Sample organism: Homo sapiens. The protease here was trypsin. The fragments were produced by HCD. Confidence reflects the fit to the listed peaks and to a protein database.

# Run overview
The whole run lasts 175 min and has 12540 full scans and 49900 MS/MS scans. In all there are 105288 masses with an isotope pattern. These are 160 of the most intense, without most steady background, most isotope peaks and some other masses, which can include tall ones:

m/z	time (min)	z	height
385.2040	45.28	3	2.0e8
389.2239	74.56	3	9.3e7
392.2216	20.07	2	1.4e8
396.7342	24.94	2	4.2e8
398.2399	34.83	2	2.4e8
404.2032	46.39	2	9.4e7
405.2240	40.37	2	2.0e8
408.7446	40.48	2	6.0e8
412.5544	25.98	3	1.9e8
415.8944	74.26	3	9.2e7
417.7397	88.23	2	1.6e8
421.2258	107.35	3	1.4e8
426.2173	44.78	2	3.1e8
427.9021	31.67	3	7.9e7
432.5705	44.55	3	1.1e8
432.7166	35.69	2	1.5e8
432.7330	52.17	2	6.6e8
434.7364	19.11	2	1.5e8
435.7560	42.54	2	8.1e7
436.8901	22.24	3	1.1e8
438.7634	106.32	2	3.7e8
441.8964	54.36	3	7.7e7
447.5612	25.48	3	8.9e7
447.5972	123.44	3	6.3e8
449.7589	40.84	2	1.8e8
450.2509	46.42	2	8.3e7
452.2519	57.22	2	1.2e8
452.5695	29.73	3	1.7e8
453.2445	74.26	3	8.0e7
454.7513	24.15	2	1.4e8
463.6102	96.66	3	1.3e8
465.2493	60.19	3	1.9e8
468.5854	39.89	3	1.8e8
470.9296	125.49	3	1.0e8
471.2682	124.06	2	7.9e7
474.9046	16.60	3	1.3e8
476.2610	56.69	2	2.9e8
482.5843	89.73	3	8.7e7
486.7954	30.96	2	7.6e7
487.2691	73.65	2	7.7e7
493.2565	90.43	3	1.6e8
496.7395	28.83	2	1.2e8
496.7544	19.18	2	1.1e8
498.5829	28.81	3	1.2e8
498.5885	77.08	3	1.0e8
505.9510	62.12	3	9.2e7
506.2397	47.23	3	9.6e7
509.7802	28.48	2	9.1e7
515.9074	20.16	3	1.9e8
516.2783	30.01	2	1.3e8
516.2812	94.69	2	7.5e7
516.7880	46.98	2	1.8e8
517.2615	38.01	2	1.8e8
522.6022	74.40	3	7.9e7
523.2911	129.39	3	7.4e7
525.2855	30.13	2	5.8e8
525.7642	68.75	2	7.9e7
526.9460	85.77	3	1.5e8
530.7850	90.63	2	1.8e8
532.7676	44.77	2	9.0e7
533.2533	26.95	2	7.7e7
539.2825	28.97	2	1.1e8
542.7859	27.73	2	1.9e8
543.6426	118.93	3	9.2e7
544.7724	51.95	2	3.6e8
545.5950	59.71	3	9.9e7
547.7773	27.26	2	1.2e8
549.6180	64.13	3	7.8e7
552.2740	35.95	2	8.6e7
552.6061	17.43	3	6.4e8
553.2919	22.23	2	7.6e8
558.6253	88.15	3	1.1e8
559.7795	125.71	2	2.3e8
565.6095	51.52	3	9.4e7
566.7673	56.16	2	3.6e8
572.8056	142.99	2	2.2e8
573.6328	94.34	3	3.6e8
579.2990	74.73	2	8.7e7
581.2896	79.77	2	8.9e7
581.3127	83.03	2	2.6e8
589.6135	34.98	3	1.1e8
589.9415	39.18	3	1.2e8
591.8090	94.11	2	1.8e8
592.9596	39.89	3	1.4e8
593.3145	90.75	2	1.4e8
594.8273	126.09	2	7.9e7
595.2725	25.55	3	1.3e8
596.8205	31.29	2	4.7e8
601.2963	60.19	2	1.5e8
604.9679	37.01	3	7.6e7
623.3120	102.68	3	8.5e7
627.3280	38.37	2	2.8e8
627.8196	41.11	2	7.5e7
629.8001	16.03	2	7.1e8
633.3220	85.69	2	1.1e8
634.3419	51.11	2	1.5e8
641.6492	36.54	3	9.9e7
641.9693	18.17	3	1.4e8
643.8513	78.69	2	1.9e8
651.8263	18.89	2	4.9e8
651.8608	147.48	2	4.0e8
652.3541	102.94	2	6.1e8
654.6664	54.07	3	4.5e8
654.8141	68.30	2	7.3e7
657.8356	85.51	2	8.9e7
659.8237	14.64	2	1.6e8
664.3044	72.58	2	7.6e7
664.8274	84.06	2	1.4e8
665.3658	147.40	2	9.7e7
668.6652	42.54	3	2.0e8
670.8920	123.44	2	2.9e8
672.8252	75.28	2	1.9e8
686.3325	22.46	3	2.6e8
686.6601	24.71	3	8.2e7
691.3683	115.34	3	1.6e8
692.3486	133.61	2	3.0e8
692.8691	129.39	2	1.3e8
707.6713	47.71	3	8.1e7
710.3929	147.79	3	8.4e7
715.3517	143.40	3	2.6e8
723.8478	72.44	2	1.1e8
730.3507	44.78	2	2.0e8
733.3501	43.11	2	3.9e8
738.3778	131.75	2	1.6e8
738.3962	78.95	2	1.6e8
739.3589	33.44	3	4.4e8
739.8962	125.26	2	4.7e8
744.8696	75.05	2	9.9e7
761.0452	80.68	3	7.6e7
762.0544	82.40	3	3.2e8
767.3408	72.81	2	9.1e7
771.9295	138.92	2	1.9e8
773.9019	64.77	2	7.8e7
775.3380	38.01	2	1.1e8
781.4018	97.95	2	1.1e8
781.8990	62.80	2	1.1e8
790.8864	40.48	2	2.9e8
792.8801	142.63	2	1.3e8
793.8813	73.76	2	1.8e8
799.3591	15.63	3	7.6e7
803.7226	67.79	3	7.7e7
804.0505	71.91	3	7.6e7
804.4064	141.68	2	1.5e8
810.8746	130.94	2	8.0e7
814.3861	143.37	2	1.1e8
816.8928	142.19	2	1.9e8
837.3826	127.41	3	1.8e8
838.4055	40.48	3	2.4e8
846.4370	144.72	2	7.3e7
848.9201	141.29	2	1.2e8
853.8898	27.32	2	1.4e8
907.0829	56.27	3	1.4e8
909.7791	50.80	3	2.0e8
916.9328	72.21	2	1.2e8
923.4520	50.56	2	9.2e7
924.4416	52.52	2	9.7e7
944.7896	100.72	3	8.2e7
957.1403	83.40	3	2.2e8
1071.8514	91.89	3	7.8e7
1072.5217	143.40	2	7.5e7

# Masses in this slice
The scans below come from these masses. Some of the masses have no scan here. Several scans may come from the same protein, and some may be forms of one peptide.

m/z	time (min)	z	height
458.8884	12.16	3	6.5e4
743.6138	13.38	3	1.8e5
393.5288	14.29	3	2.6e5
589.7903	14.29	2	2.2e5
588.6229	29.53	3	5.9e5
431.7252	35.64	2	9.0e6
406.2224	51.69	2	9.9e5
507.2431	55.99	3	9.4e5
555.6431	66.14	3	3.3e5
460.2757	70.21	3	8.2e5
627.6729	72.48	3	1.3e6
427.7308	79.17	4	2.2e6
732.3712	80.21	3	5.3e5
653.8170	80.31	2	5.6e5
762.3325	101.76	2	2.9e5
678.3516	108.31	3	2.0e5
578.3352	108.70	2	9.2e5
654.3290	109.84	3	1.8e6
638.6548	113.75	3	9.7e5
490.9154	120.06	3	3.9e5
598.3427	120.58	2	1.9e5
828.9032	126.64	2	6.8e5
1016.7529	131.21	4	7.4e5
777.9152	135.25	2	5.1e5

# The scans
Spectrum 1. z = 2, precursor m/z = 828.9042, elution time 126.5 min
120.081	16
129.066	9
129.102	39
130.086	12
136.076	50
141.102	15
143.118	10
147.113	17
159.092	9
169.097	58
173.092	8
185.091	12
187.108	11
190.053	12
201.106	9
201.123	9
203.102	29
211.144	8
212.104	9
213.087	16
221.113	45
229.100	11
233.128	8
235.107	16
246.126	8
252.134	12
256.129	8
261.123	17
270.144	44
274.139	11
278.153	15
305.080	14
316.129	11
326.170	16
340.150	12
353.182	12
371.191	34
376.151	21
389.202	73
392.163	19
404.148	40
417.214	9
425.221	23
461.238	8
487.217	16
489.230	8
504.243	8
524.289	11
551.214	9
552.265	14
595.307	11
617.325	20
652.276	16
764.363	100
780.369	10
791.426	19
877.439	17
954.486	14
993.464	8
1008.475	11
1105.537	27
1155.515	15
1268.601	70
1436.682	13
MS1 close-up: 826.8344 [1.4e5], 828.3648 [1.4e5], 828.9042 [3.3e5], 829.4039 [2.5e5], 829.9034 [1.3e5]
Possible peptides:
#1 LPDYKPYPMYPATT (99%)
Assigned peaks: y2 = 221.11 | y4 = 389.20 | y5 = 552.27 | y7 = 780.37 | b2 = 211.14 | b3 = 326.17 | b4 = 489.23 | b5 = 617.33 | b7 = 877.44 | b9 = 1105.54 | b10 = 1268.60 | b12 = 1436.68 | y2-18 = 203.10 | y3-18 = 274.14 | y4-18 = 371.19 | a4 = 461.24 | int PAT-18 = 252.13 | int PAT = 270.14 | int PDY = 376.15 | int YPM = 392.16 | int PDYK = 504.24 | int PYPMY = 652.28 | int PDYKPY = 764.36 | Imm-Y = 136.08

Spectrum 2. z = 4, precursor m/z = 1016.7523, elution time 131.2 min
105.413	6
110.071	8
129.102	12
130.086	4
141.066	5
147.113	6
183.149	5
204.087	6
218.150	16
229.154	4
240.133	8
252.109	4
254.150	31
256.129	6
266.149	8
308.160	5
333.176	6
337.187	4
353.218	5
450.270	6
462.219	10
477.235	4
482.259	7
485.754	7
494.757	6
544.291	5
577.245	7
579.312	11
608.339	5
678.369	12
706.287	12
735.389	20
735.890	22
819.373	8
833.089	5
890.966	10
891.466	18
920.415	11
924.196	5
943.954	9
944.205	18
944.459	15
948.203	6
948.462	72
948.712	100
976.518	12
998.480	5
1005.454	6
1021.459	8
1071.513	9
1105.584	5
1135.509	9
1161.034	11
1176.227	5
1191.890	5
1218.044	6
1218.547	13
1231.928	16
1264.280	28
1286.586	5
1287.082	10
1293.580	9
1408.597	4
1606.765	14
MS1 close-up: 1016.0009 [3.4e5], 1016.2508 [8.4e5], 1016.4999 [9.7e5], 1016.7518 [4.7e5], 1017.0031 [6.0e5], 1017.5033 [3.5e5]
Possible peptides: no peptide assigned

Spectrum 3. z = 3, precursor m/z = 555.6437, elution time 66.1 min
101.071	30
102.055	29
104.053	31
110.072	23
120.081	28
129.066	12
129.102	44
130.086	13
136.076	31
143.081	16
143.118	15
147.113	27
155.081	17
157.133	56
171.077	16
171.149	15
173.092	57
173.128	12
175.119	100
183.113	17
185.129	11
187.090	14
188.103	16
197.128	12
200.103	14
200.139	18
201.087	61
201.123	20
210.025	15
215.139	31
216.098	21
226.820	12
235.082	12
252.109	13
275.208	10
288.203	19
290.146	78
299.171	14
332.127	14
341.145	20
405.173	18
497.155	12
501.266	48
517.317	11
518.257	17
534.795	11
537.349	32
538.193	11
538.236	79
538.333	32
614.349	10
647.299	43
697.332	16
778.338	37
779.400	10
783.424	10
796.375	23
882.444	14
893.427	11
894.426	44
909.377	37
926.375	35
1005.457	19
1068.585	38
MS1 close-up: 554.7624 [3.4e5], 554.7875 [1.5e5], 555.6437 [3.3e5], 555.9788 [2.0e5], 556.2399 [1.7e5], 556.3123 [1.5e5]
Possible peptides:
#1 VGLQAQPMHSELVKK (70%)
#2 none of these (30%)
Assigned peaks: y1 = 147.11 | y2 = 275.21 | y9 = 1068.59 | y9^2+ = 534.80 | y14^2+ = 783.42 | y1-17 = 130.09 | a2 = 129.10 | Imm-Q = 101.07 | Imm-E = 102.06 | Imm-M = 104.05 | Imm-H = 110.07

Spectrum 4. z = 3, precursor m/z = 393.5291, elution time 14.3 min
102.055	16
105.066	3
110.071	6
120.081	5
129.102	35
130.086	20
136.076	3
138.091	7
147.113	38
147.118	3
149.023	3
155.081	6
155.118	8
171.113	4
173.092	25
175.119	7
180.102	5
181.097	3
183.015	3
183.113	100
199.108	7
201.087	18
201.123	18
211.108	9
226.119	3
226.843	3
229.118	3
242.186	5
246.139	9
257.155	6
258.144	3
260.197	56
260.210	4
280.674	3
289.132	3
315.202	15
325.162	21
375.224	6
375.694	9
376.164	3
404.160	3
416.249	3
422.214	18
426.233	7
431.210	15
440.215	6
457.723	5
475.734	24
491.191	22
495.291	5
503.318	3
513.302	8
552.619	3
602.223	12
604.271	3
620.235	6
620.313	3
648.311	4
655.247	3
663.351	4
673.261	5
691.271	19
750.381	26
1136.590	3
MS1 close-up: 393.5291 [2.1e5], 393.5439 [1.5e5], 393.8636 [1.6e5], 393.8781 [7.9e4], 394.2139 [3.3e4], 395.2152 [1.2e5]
Possible peptides:
#1 EVAESC(+57.02)KDIK (99%)
Assigned peaks: y1 = 147.11 | y2 = 260.20 | y3 = 375.22 | y4 = 503.32 | y5 = 663.35 | y6 = 750.38 | y6^2+ = 375.69 | y7^2+ = 440.22 | y8^2+ = 475.73 | b2 = 229.12 | y1-18 = 129.10 | y1-17 = 130.09 | y2-18 = 242.19 | y7-18^2+ = 431.21 | b2-18 = 211.11 | a1 = 102.06 | a2 = 201.12 | int SC(+57.02)K = 376.16 | int C(+57.02)KD = 404.16 | int SC(+57.02)KD = 491.19

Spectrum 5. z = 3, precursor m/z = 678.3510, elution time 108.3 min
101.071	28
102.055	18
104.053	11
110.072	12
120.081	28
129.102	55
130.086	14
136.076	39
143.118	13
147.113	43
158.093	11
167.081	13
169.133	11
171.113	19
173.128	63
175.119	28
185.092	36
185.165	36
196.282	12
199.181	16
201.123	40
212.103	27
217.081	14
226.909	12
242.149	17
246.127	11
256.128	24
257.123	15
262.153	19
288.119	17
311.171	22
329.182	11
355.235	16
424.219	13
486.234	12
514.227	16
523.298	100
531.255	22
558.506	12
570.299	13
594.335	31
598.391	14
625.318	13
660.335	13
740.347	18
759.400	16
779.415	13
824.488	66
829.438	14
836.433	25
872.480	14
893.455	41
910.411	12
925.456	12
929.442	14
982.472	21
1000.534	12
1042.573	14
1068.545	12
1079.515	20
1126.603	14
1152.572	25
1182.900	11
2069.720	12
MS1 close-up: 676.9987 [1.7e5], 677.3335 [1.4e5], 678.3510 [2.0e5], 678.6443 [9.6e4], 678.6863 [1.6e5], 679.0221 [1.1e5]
Possible peptides:
#1 SIIGSPSLQADAGGGGAAPGPPR (90%)
Assigned peaks: y1 = 175.12 | y5 = 523.30 | y5^2+ = 262.15 | y6 = 594.34 | y9 = 779.42 | y10 = 836.43 | y11 = 893.46 | y13 = 1079.52 | b2 = 201.12 | y1-17 = 158.09 | y13-18^2+ = 531.26 | a2 = 173.13 | int GGAA = 257.12 | int SLQ-18 = 311.17 | int SLQ = 329.18 | Imm-Q = 101.07

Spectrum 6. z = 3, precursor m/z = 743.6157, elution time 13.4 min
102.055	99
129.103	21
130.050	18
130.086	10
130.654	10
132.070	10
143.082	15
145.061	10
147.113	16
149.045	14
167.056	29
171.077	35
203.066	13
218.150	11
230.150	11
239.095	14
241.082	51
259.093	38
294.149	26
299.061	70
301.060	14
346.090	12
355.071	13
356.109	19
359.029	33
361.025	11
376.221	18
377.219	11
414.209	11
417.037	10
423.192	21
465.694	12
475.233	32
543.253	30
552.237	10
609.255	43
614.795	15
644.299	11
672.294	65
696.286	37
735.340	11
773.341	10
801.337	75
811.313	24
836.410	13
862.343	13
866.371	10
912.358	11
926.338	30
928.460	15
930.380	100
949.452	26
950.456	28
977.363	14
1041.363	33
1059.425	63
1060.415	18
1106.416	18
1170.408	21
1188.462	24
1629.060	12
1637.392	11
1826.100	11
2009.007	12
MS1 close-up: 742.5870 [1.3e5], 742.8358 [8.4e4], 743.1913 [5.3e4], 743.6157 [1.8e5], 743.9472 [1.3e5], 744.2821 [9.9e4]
Possible peptides:
#1 RGAEEEEEEEDDDSGEEM(+15.99)K (99%)
Assigned peaks: y1 = 147.11 | y2 = 294.15 | y3 = 423.19 | y4 = 552.24 | y5 = 609.26 | y6 = 696.29 | y7 = 811.31 | y8 = 926.34 | y9 = 1041.36 | y10 = 1170.41 | b4 = 414.21 | b5 = 543.25 | b6 = 672.29 | b7 = 801.34 | b8 = 930.38 | b8^2+ = 465.69 | b9 = 1059.43 | b10 = 1188.46 | y1-18 = 129.10 | y1-17 = 130.09 | y2-64 = 230.15 | y8-64 = 862.34 | y9-64 = 977.36 | y10-64 = 1106.42 | a6 = 644.30 | a7 = 773.34 | int SG = 145.06 | int DS = 203.07 | int EE-18 = 241.08 | int EE = 259.09 | int DDD = 346.09 | Imm-E = 102.06

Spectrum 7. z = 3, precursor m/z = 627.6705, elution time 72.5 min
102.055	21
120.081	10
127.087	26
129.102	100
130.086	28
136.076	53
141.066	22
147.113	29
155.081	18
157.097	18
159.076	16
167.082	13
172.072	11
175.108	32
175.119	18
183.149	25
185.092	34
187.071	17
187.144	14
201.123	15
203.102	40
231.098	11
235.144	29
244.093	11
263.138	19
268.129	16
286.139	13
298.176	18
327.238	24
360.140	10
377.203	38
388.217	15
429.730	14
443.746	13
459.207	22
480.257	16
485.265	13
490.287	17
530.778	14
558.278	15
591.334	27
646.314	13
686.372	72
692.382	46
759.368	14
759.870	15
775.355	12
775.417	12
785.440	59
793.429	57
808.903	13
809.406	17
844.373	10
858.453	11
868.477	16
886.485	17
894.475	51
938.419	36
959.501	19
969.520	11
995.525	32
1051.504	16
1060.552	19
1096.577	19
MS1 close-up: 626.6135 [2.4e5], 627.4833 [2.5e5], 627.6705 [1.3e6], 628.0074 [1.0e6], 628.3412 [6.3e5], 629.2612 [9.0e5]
Possible peptides:
#1 KVVTEEVTTTTTTITEK (99%)
Assigned peaks: y1 = 147.11 | y3 = 377.20 | y4 = 490.29 | y5 = 591.33 | y6 = 692.38 | y7 = 793.43 | y8 = 894.48 | y9 = 995.53 | y10 = 1096.58 | b3 = 327.24 | b6 = 686.37 | b7 = 785.44 | b8 = 886.49 | b8^2+ = 443.75 | y1-18 = 129.10 | y1-17 = 130.09 | y7-18 = 775.42 | y7-18^2+ = 388.22 | b8-18 = 868.48 | b9-18 = 969.52 | b9-18^2+ = 485.27 | int TEE = 360.14 | int VTEE = 459.21 | Imm-E = 102.06

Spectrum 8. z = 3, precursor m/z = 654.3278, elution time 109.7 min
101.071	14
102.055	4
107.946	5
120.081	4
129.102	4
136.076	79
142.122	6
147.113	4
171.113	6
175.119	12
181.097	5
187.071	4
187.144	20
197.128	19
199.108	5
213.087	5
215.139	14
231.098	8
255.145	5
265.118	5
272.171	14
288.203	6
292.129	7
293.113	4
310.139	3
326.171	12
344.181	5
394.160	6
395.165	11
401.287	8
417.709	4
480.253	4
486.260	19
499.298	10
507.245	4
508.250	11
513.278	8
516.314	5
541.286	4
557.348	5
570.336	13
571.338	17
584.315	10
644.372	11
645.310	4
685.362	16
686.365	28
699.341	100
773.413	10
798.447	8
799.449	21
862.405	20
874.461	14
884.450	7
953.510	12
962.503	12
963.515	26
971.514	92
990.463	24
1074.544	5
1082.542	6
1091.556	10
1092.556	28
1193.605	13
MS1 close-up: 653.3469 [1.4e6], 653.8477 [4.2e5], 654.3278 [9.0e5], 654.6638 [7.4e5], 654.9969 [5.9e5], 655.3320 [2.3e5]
Possible peptides:
#1 DRIGAADYQPTEQDILR (99%)
Assigned peaks: y1 = 175.12 | y2 = 288.20 | y3 = 401.29 | y4 = 516.31 | y5 = 644.37 | y6 = 773.41 | y7 = 874.46 | y8 = 971.51 | y8^2+ = 486.26 | b5 = 513.28 | b6 = 584.32 | b7 = 699.34 | b8 = 862.41 | b9 = 990.46 | y8-18 = 953.51 | y9-17 = 1082.54 | y9-18^2+ = 541.29 | int IG = 171.11 | int PT-18 = 181.10 | int AD = 187.07 | int PT = 199.11 | int TE-18 = 213.09 | int TE = 231.10 | int YQ = 292.13 | Imm-Q = 101.07 | Imm-E = 102.06 | Imm-Y = 136.08

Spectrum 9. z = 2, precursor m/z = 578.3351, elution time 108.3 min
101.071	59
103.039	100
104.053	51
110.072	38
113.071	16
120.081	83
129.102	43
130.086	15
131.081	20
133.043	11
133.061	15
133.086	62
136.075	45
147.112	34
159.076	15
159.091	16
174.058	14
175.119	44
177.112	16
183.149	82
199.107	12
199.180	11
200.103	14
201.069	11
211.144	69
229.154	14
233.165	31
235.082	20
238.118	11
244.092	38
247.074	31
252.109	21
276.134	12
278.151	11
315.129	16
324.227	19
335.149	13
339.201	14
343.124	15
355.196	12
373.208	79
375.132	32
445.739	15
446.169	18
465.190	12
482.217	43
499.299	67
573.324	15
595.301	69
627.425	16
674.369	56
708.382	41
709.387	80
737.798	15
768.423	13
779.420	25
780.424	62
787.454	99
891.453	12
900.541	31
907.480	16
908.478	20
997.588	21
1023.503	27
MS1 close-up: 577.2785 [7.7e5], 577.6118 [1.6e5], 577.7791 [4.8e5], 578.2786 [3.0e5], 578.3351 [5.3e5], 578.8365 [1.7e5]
Possible peptides:
#1 GTPLLTSLPEK (99%)
Assigned peaks: y1 = 147.11 | y3 = 373.21 | y5 = 573.32 | y6 = 674.37 | y7 = 787.45 | y8 = 900.54 | y9 = 997.59 | y9^2+ = 499.30 | b2 = 159.08 | y1-18 = 129.10 | y1-17 = 130.09 | y3-18 = 355.20 | b3-18 = 238.12 | a2 = 131.08 | int PLL = 324.23

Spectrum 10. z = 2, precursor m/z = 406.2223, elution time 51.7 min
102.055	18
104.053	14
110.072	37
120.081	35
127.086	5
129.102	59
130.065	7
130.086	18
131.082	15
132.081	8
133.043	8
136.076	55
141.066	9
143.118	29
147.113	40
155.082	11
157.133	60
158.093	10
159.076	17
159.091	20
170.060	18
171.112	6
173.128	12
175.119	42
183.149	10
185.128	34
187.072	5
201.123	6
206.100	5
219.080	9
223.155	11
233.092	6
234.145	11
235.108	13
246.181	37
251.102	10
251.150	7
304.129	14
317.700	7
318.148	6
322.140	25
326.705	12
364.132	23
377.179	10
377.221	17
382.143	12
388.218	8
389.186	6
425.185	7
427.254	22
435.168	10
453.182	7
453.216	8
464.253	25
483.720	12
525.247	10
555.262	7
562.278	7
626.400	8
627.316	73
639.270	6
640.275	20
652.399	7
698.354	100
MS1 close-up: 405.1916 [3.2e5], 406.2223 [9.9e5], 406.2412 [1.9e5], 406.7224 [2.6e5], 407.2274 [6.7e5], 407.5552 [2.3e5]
Possible peptides:
#1 IAYSMVK (99%)
Assigned peaks: y1 = 147.11 | y2 = 246.18 | y3 = 377.22 | y4 = 464.25 | y5 = 627.32 | y6 = 698.35 | b2 = 185.13 | y1-18 = 129.10 | y1-17 = 130.09 | a2 = 157.13 | int AYS-18 = 304.13 | int SMV = 318.15 | int AYS = 322.14 | int YSM-18 = 364.13 | int YSM = 382.14 | int AYSM = 453.18 | Imm-M = 104.05 | Imm-Y = 136.08

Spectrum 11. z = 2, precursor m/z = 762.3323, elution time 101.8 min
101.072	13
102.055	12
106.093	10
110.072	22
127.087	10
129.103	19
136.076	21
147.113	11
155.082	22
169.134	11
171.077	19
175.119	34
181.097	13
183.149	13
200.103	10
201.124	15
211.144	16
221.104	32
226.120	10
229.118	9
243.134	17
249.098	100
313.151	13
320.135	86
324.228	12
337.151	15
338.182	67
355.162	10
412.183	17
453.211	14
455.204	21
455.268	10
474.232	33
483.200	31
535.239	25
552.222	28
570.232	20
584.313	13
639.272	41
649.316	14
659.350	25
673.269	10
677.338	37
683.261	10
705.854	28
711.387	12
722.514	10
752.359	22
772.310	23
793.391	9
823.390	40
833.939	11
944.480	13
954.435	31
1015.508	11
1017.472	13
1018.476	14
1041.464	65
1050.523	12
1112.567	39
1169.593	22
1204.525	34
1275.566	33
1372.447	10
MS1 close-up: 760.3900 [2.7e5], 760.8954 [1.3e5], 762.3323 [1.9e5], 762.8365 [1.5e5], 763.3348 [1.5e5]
Possible peptides:
#1 (-17.03)-QHAYSMALGEDYR (99%)
Assigned peaks: y1 = 175.12 | y2 = 338.18 | y3 = 453.21 | y5 = 639.27 | y6 = 752.36 | y7 = 823.39 | y8 = 954.44 | y9 = 1041.46 | y10 = 1204.53 | y11 = 1275.57 | b2 = 249.10 | b3 = 320.14 | b4 = 483.20 | b5 = 570.23 | b7 = 772.31 | b5-18 = 552.22 | b6-18 = 683.26 | a2 = 221.10 | a4 = 455.20 | Imm-Q = 101.07 | Imm-E = 102.06 | Imm-H = 110.07 | Imm-Y = 136.08

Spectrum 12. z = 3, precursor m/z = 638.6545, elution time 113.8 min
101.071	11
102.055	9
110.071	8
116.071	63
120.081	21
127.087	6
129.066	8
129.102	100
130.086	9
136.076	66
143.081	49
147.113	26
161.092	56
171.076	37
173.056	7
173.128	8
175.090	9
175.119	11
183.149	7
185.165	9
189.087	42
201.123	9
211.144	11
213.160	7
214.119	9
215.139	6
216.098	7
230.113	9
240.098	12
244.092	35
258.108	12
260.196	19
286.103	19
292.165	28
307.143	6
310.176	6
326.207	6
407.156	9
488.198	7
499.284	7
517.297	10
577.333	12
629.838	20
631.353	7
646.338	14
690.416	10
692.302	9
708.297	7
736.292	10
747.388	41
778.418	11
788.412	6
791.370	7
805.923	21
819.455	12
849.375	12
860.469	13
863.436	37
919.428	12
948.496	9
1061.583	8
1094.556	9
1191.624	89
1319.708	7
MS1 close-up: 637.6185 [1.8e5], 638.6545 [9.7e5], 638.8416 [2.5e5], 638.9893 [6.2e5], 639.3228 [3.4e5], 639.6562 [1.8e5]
Possible peptides:
#1 STDGAYKPSFLTEQELK (99%)
Assigned peaks: y1 = 147.11 | y2 = 260.20 | y4 = 517.30 | y5 = 646.34 | y6 = 747.39 | y7 = 860.47 | y10 = 1191.62 | y11 = 1319.71 | y14^2+ = 805.92 | y15^2+ = 863.44 | b2 = 189.09 | y1-18 = 129.10 | y1-17 = 130.09 | y4-18 = 499.28 | b2-18 = 171.08 | b3-18 = 286.10 | a2 = 161.09 | int GA = 129.07 | int DG = 173.06 | int LT = 215.14 | int EQ-28 = 230.11 | int EQ-18 = 240.10 | int DGA = 244.09 | int EQ = 258.11 | int YK = 292.17 | int DGAY = 407.16 | int TEQE = 488.20 | Imm-Q = 101.07 | Imm-E = 102.06 | Imm-F = 120.08 | Imm-Y = 136.08

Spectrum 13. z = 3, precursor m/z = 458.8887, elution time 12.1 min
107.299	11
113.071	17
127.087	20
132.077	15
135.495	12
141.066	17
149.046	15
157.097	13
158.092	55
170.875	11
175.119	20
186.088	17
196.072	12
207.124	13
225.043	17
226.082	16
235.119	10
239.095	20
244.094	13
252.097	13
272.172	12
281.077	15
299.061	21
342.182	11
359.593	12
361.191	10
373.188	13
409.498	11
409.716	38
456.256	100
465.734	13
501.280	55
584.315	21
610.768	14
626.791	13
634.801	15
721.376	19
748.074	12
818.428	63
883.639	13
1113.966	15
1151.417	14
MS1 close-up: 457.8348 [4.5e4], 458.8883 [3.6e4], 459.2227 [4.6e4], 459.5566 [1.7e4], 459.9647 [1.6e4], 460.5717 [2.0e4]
Possible peptides:
#1 NAENQPHQPSPR (99%)
Assigned peaks: y1 = 175.12 | y2 = 272.17 | y4 = 456.26 | y5 = 584.32 | y6 = 721.38 | y6^2+ = 361.19 | y7 = 818.43 | y7^2+ = 409.72 | b2 = 186.09 | y3-17 = 342.18 | a2 = 158.09 | int PH-28 = 207.12 | int EN-18 = 226.08 | int PH = 235.12 | int EN = 244.09

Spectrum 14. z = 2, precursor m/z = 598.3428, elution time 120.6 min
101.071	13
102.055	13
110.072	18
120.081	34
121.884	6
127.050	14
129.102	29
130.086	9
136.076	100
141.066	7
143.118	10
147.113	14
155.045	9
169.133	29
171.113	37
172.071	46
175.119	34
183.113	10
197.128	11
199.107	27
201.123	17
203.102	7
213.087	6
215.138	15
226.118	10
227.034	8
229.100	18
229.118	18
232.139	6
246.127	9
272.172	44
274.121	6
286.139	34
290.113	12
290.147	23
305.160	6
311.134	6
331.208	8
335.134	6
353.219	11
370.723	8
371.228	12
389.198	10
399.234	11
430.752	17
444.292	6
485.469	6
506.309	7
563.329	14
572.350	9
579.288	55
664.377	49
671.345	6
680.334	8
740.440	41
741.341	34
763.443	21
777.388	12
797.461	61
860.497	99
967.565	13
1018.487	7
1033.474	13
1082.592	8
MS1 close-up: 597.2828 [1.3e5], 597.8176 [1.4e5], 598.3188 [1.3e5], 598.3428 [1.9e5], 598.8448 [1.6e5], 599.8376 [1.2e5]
Possible peptides:
#1 LDGLGPAQLVGR (80%)
#2 LDGLGPAQIVGR (15%)
The sequence fits with Ile and with Leu.
Assigned peaks for the leading candidate: y1 = 175.12 | y2 = 232.14 | y3 = 331.21 | y4 = 444.29 | y5 = 572.35 | y7 = 740.44 | y7^2+ = 370.72 | y8 = 797.46 | y8^2+ = 399.23 | y10 = 967.57 | y11 = 1082.59 | b2 = 229.12 | b3 = 286.14 | a2 = 201.12 | int GPA = 226.12 | Imm-Q = 101.07

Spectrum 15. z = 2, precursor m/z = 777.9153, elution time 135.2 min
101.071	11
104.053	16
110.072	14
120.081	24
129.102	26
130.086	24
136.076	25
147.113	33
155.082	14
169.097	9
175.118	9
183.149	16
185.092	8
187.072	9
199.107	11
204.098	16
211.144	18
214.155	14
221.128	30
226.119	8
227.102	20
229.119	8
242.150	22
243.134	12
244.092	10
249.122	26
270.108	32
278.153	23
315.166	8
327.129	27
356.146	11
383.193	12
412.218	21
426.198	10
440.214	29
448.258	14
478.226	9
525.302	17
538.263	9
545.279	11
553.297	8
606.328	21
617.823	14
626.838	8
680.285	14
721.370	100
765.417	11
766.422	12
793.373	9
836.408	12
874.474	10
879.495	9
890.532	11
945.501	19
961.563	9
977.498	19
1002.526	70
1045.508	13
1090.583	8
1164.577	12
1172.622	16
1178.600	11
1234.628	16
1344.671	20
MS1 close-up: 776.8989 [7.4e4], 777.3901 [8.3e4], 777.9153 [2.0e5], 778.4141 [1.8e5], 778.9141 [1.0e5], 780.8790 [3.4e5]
Possible peptides:
#1 IPGDGIGPEISAAVMK (99%)
Assigned peaks: y1 = 147.11 | y2 = 278.15 | y4 = 448.26 | y6 = 606.33 | y9 = 945.50 | y10 = 1002.53 | y12 = 1172.62 | y14 = 1344.67 | y15^2+ = 721.37 | b2 = 211.14 | b4 = 383.19 | b5 = 440.21 | b6 = 553.30 | b9 = 836.41 | b13 = 1178.60 | y1-18 = 129.10 | y1-17 = 130.09 | a2 = 183.15 | a5 = 412.22 | a6 = 525.30 | int PG = 155.08 | int PE-28 = 199.11 | int PE = 227.10 | int AAV = 242.15 | int EI = 243.13 | int PGD = 270.11 | int PGDG = 327.13 | Imm-M = 104.05

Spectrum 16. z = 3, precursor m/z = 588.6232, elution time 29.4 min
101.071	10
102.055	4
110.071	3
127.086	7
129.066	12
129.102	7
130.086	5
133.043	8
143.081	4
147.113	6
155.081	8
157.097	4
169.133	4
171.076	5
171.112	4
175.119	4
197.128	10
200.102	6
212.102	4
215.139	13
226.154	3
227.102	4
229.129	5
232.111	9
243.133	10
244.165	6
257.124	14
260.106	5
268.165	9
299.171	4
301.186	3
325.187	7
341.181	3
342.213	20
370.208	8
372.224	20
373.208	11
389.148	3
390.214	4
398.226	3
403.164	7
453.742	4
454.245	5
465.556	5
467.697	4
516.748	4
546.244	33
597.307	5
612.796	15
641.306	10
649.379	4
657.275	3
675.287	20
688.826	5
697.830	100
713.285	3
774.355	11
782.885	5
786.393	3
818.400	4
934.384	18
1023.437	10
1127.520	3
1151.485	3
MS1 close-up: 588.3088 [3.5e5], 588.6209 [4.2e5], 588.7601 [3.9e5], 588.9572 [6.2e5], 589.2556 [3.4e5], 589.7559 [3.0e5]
Possible peptides: unidentified

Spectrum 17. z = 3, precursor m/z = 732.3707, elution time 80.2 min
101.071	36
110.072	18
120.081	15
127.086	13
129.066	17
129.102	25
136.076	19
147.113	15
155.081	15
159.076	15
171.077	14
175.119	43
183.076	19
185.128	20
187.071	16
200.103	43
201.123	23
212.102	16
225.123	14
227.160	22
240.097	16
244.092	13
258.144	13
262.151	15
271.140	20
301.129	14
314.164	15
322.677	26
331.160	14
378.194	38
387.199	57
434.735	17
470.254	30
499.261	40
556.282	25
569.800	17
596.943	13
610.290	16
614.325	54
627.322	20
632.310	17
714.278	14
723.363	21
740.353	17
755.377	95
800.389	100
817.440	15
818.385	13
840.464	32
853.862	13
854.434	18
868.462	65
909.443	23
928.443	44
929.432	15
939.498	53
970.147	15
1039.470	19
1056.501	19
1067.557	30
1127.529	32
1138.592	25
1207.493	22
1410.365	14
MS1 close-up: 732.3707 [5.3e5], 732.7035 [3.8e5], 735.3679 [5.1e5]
Possible peptides:
#1 RDVQQQIAQAQQGEGGLPDR at M+1 (99%)
Assigned peaks: y1 = 175.12 | y3 = 387.20 | y6 = 614.33 | y8 = 800.39 | y9 = 928.44 | y10 = 1056.50 | y11 = 1127.53 | b4 = 499.26 | b5 = 627.32 | b5^2+ = 314.16 | b6 = 755.38 | b6^2+ = 378.19 | b7 = 868.46 | b7^2+ = 434.74 | b8 = 939.50 | b8^2+ = 470.25 | b9 = 1067.56 | b10 = 1138.59 | b10^2+ = 569.80 | y10-17 = 1039.47 | b5-17 = 610.29 | a7 = 840.46 | int GE-28 = 159.08 | int IA = 185.13 | int GE = 187.07 | int AQ = 200.10 | int GEG = 244.09 | int AQA = 271.14 | Imm-Q = 101.07

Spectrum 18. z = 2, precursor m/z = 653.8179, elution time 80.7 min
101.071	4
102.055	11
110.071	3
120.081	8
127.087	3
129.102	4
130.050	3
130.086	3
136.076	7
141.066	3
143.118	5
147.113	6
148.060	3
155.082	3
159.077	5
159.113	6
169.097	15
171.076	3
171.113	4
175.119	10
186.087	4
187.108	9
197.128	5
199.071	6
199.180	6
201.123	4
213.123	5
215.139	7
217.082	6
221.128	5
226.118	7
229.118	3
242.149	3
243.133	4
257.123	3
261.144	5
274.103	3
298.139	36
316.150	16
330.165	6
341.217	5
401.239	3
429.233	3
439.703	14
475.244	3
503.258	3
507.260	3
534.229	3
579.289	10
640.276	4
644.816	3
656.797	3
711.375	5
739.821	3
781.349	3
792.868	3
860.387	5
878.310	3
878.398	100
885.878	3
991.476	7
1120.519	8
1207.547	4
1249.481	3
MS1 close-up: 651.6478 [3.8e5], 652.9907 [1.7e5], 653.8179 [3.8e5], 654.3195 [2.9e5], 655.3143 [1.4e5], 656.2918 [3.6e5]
Possible peptides:
#1 VSELPSDFQER (99%)
Assigned peaks: y1 = 175.12 | y4 = 579.29 | y6 = 781.35 | y7 = 878.40 | y7^2+ = 439.70 | y8 = 991.48 | y9 = 1120.52 | y10 = 1207.55 | b2 = 187.11 | b3 = 316.15 | b4 = 429.23 | y7-18 = 860.39 | b2-18 = 169.10 | b3-18 = 298.14 | a2 = 159.11 | a4 = 401.24 | precursor-18^2+ = 644.82 | int SE-18 = 199.07 | int EL-28 = 215.14 | int SE = 217.08 | int EL = 243.13 | int SEL = 330.17 | Imm-Q = 101.07 | Imm-E = 102.06 | Imm-F = 120.08

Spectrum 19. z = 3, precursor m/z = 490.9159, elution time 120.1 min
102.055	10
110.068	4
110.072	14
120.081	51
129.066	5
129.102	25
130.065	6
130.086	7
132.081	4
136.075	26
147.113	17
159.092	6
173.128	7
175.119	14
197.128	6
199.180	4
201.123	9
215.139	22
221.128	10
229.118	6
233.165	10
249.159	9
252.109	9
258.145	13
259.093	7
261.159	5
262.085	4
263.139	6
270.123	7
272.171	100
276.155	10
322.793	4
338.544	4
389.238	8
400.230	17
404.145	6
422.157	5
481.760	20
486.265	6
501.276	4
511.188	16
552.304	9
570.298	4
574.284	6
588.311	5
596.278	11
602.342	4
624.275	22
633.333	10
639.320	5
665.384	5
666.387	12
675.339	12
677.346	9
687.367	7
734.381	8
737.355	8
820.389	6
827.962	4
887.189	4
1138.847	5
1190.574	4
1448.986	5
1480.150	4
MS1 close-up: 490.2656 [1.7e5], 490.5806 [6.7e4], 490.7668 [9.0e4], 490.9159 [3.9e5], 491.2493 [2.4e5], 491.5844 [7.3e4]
Possible peptides:
#1 HNSDGIITFVDPR (99%)
Assigned peaks: y1 = 175.12 | y2 = 272.17 | y4 = 486.27 | y5 = 633.33 | y6 = 734.38 | b2 = 252.11 | b5 = 511.19 | b6 = 624.28 | b7 = 737.36 | b8-18 = 820.39 | a6 = 596.28 | Imm-H = 110.07 | Imm-F = 120.08

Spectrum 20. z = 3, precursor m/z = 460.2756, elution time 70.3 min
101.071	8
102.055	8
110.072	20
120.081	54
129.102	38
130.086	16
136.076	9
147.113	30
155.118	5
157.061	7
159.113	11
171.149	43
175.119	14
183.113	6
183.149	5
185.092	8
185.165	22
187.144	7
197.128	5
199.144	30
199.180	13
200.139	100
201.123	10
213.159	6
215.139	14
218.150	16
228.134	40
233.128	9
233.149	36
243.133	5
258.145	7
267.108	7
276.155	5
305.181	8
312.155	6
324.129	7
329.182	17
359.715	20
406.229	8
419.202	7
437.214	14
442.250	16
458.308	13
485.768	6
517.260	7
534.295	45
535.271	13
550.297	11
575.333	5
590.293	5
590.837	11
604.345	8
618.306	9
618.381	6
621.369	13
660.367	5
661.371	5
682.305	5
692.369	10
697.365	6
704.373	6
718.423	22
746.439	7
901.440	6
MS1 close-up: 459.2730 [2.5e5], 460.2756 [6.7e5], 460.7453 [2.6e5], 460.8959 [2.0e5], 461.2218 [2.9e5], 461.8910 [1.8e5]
Possible peptides:
#1 VVIPSHQVSTLAK (90%)
Assigned peaks: y1 = 147.11 | y2 = 218.15 | y6 = 618.38 | y7 = 746.44 | y8^2+ = 442.25 | y9^2+ = 485.77 | y10^2+ = 534.30 | y11^2+ = 590.84 | b2 = 199.14 | y1-18 = 129.10 | y1-17 = 130.09 | y2-18 = 200.14 | y2-17 = 201.12 | a2 = 171.15 | Imm-Q = 101.07 | Imm-H = 110.07

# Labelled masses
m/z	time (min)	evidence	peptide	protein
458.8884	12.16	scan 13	NAENQPHQPSPR	RIMS1
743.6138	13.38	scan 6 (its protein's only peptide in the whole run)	RGAEEEEEEEDDDSGEEM(+15.99)K	DMTN (rests on one peptide)
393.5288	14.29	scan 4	EVAESC(+57.02)KDIK	IDH3A
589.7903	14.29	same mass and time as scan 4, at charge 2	EVAESC(+57.02)KDIK	IDH3A
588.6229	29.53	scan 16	no label	-
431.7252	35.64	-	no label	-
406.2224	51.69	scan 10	IAYSMVK	SPG7
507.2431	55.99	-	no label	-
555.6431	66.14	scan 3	VGLQAQPMHSELVKK (uncertain)	ANK2, if the peptide is right
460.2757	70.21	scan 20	VVIPSHQVSTLAK	ANK2
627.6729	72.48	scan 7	KVVTEEVTTTTTTITEK	ANK2
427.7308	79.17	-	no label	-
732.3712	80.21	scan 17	RDVQQQIAQAQQGEGGLPDR at M+1	SYNE1
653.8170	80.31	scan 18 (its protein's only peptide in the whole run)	VSELPSDFQER	BEGAIN (rests on one peptide)
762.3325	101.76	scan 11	(-17.03)-QHAYSMALGEDYR	SYN3
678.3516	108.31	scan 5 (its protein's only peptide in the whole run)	SIIGSPSLQADAGGGGAAPGPPR	SYNGAP1 (rests on one peptide)
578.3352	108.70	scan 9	GTPLLTSLPEK	HSD17B10
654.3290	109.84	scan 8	DRIGAADYQPTEQDILR	GNAO1
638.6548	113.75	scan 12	STDGAYKPSFLTEQELK	ARNT2
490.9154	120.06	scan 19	HNSDGIITFVDPR	ARNT2
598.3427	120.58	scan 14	LDGLGPAQLVGR (I or L uncertain)	RIMS1 (or a close relative)
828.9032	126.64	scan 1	LPDYKPYPMYPATT	CDK5
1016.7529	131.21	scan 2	no label	-
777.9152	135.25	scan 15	IPGDGIGPEISAAVMK	IDH3A

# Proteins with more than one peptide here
- Scans 4 and 15: 2 peptides of Isocitrate dehydrogenase [NAD] subunit alpha, mitochondrial (IDH3A, P50213). These scans cover residues 37-52 and 217-226 of its 366 residues.
- Scans 7 and 20: 2 peptides of Ankyrin-2 (ANK2, Q01484). These scans cover residues 814-830 and 926-938 of its 3957 residues. Scan 3 may belong here too.
- Scans 12 and 19: 2 peptides of Aryl hydrocarbon receptor nuclear translocator 2 (ARNT2, Q9HBZ2). These scans cover residues 123-139 and 341-353 of its 717 residues.
- Scans 13 and 14: 2 peptides of Regulating synaptic membrane exocytosis protein 1 (RIMS1, Q86UR5). These scans cover residues 72-83 and 1520-1531 of its 1692 residues. 1 of the peptides could also come from a close relative.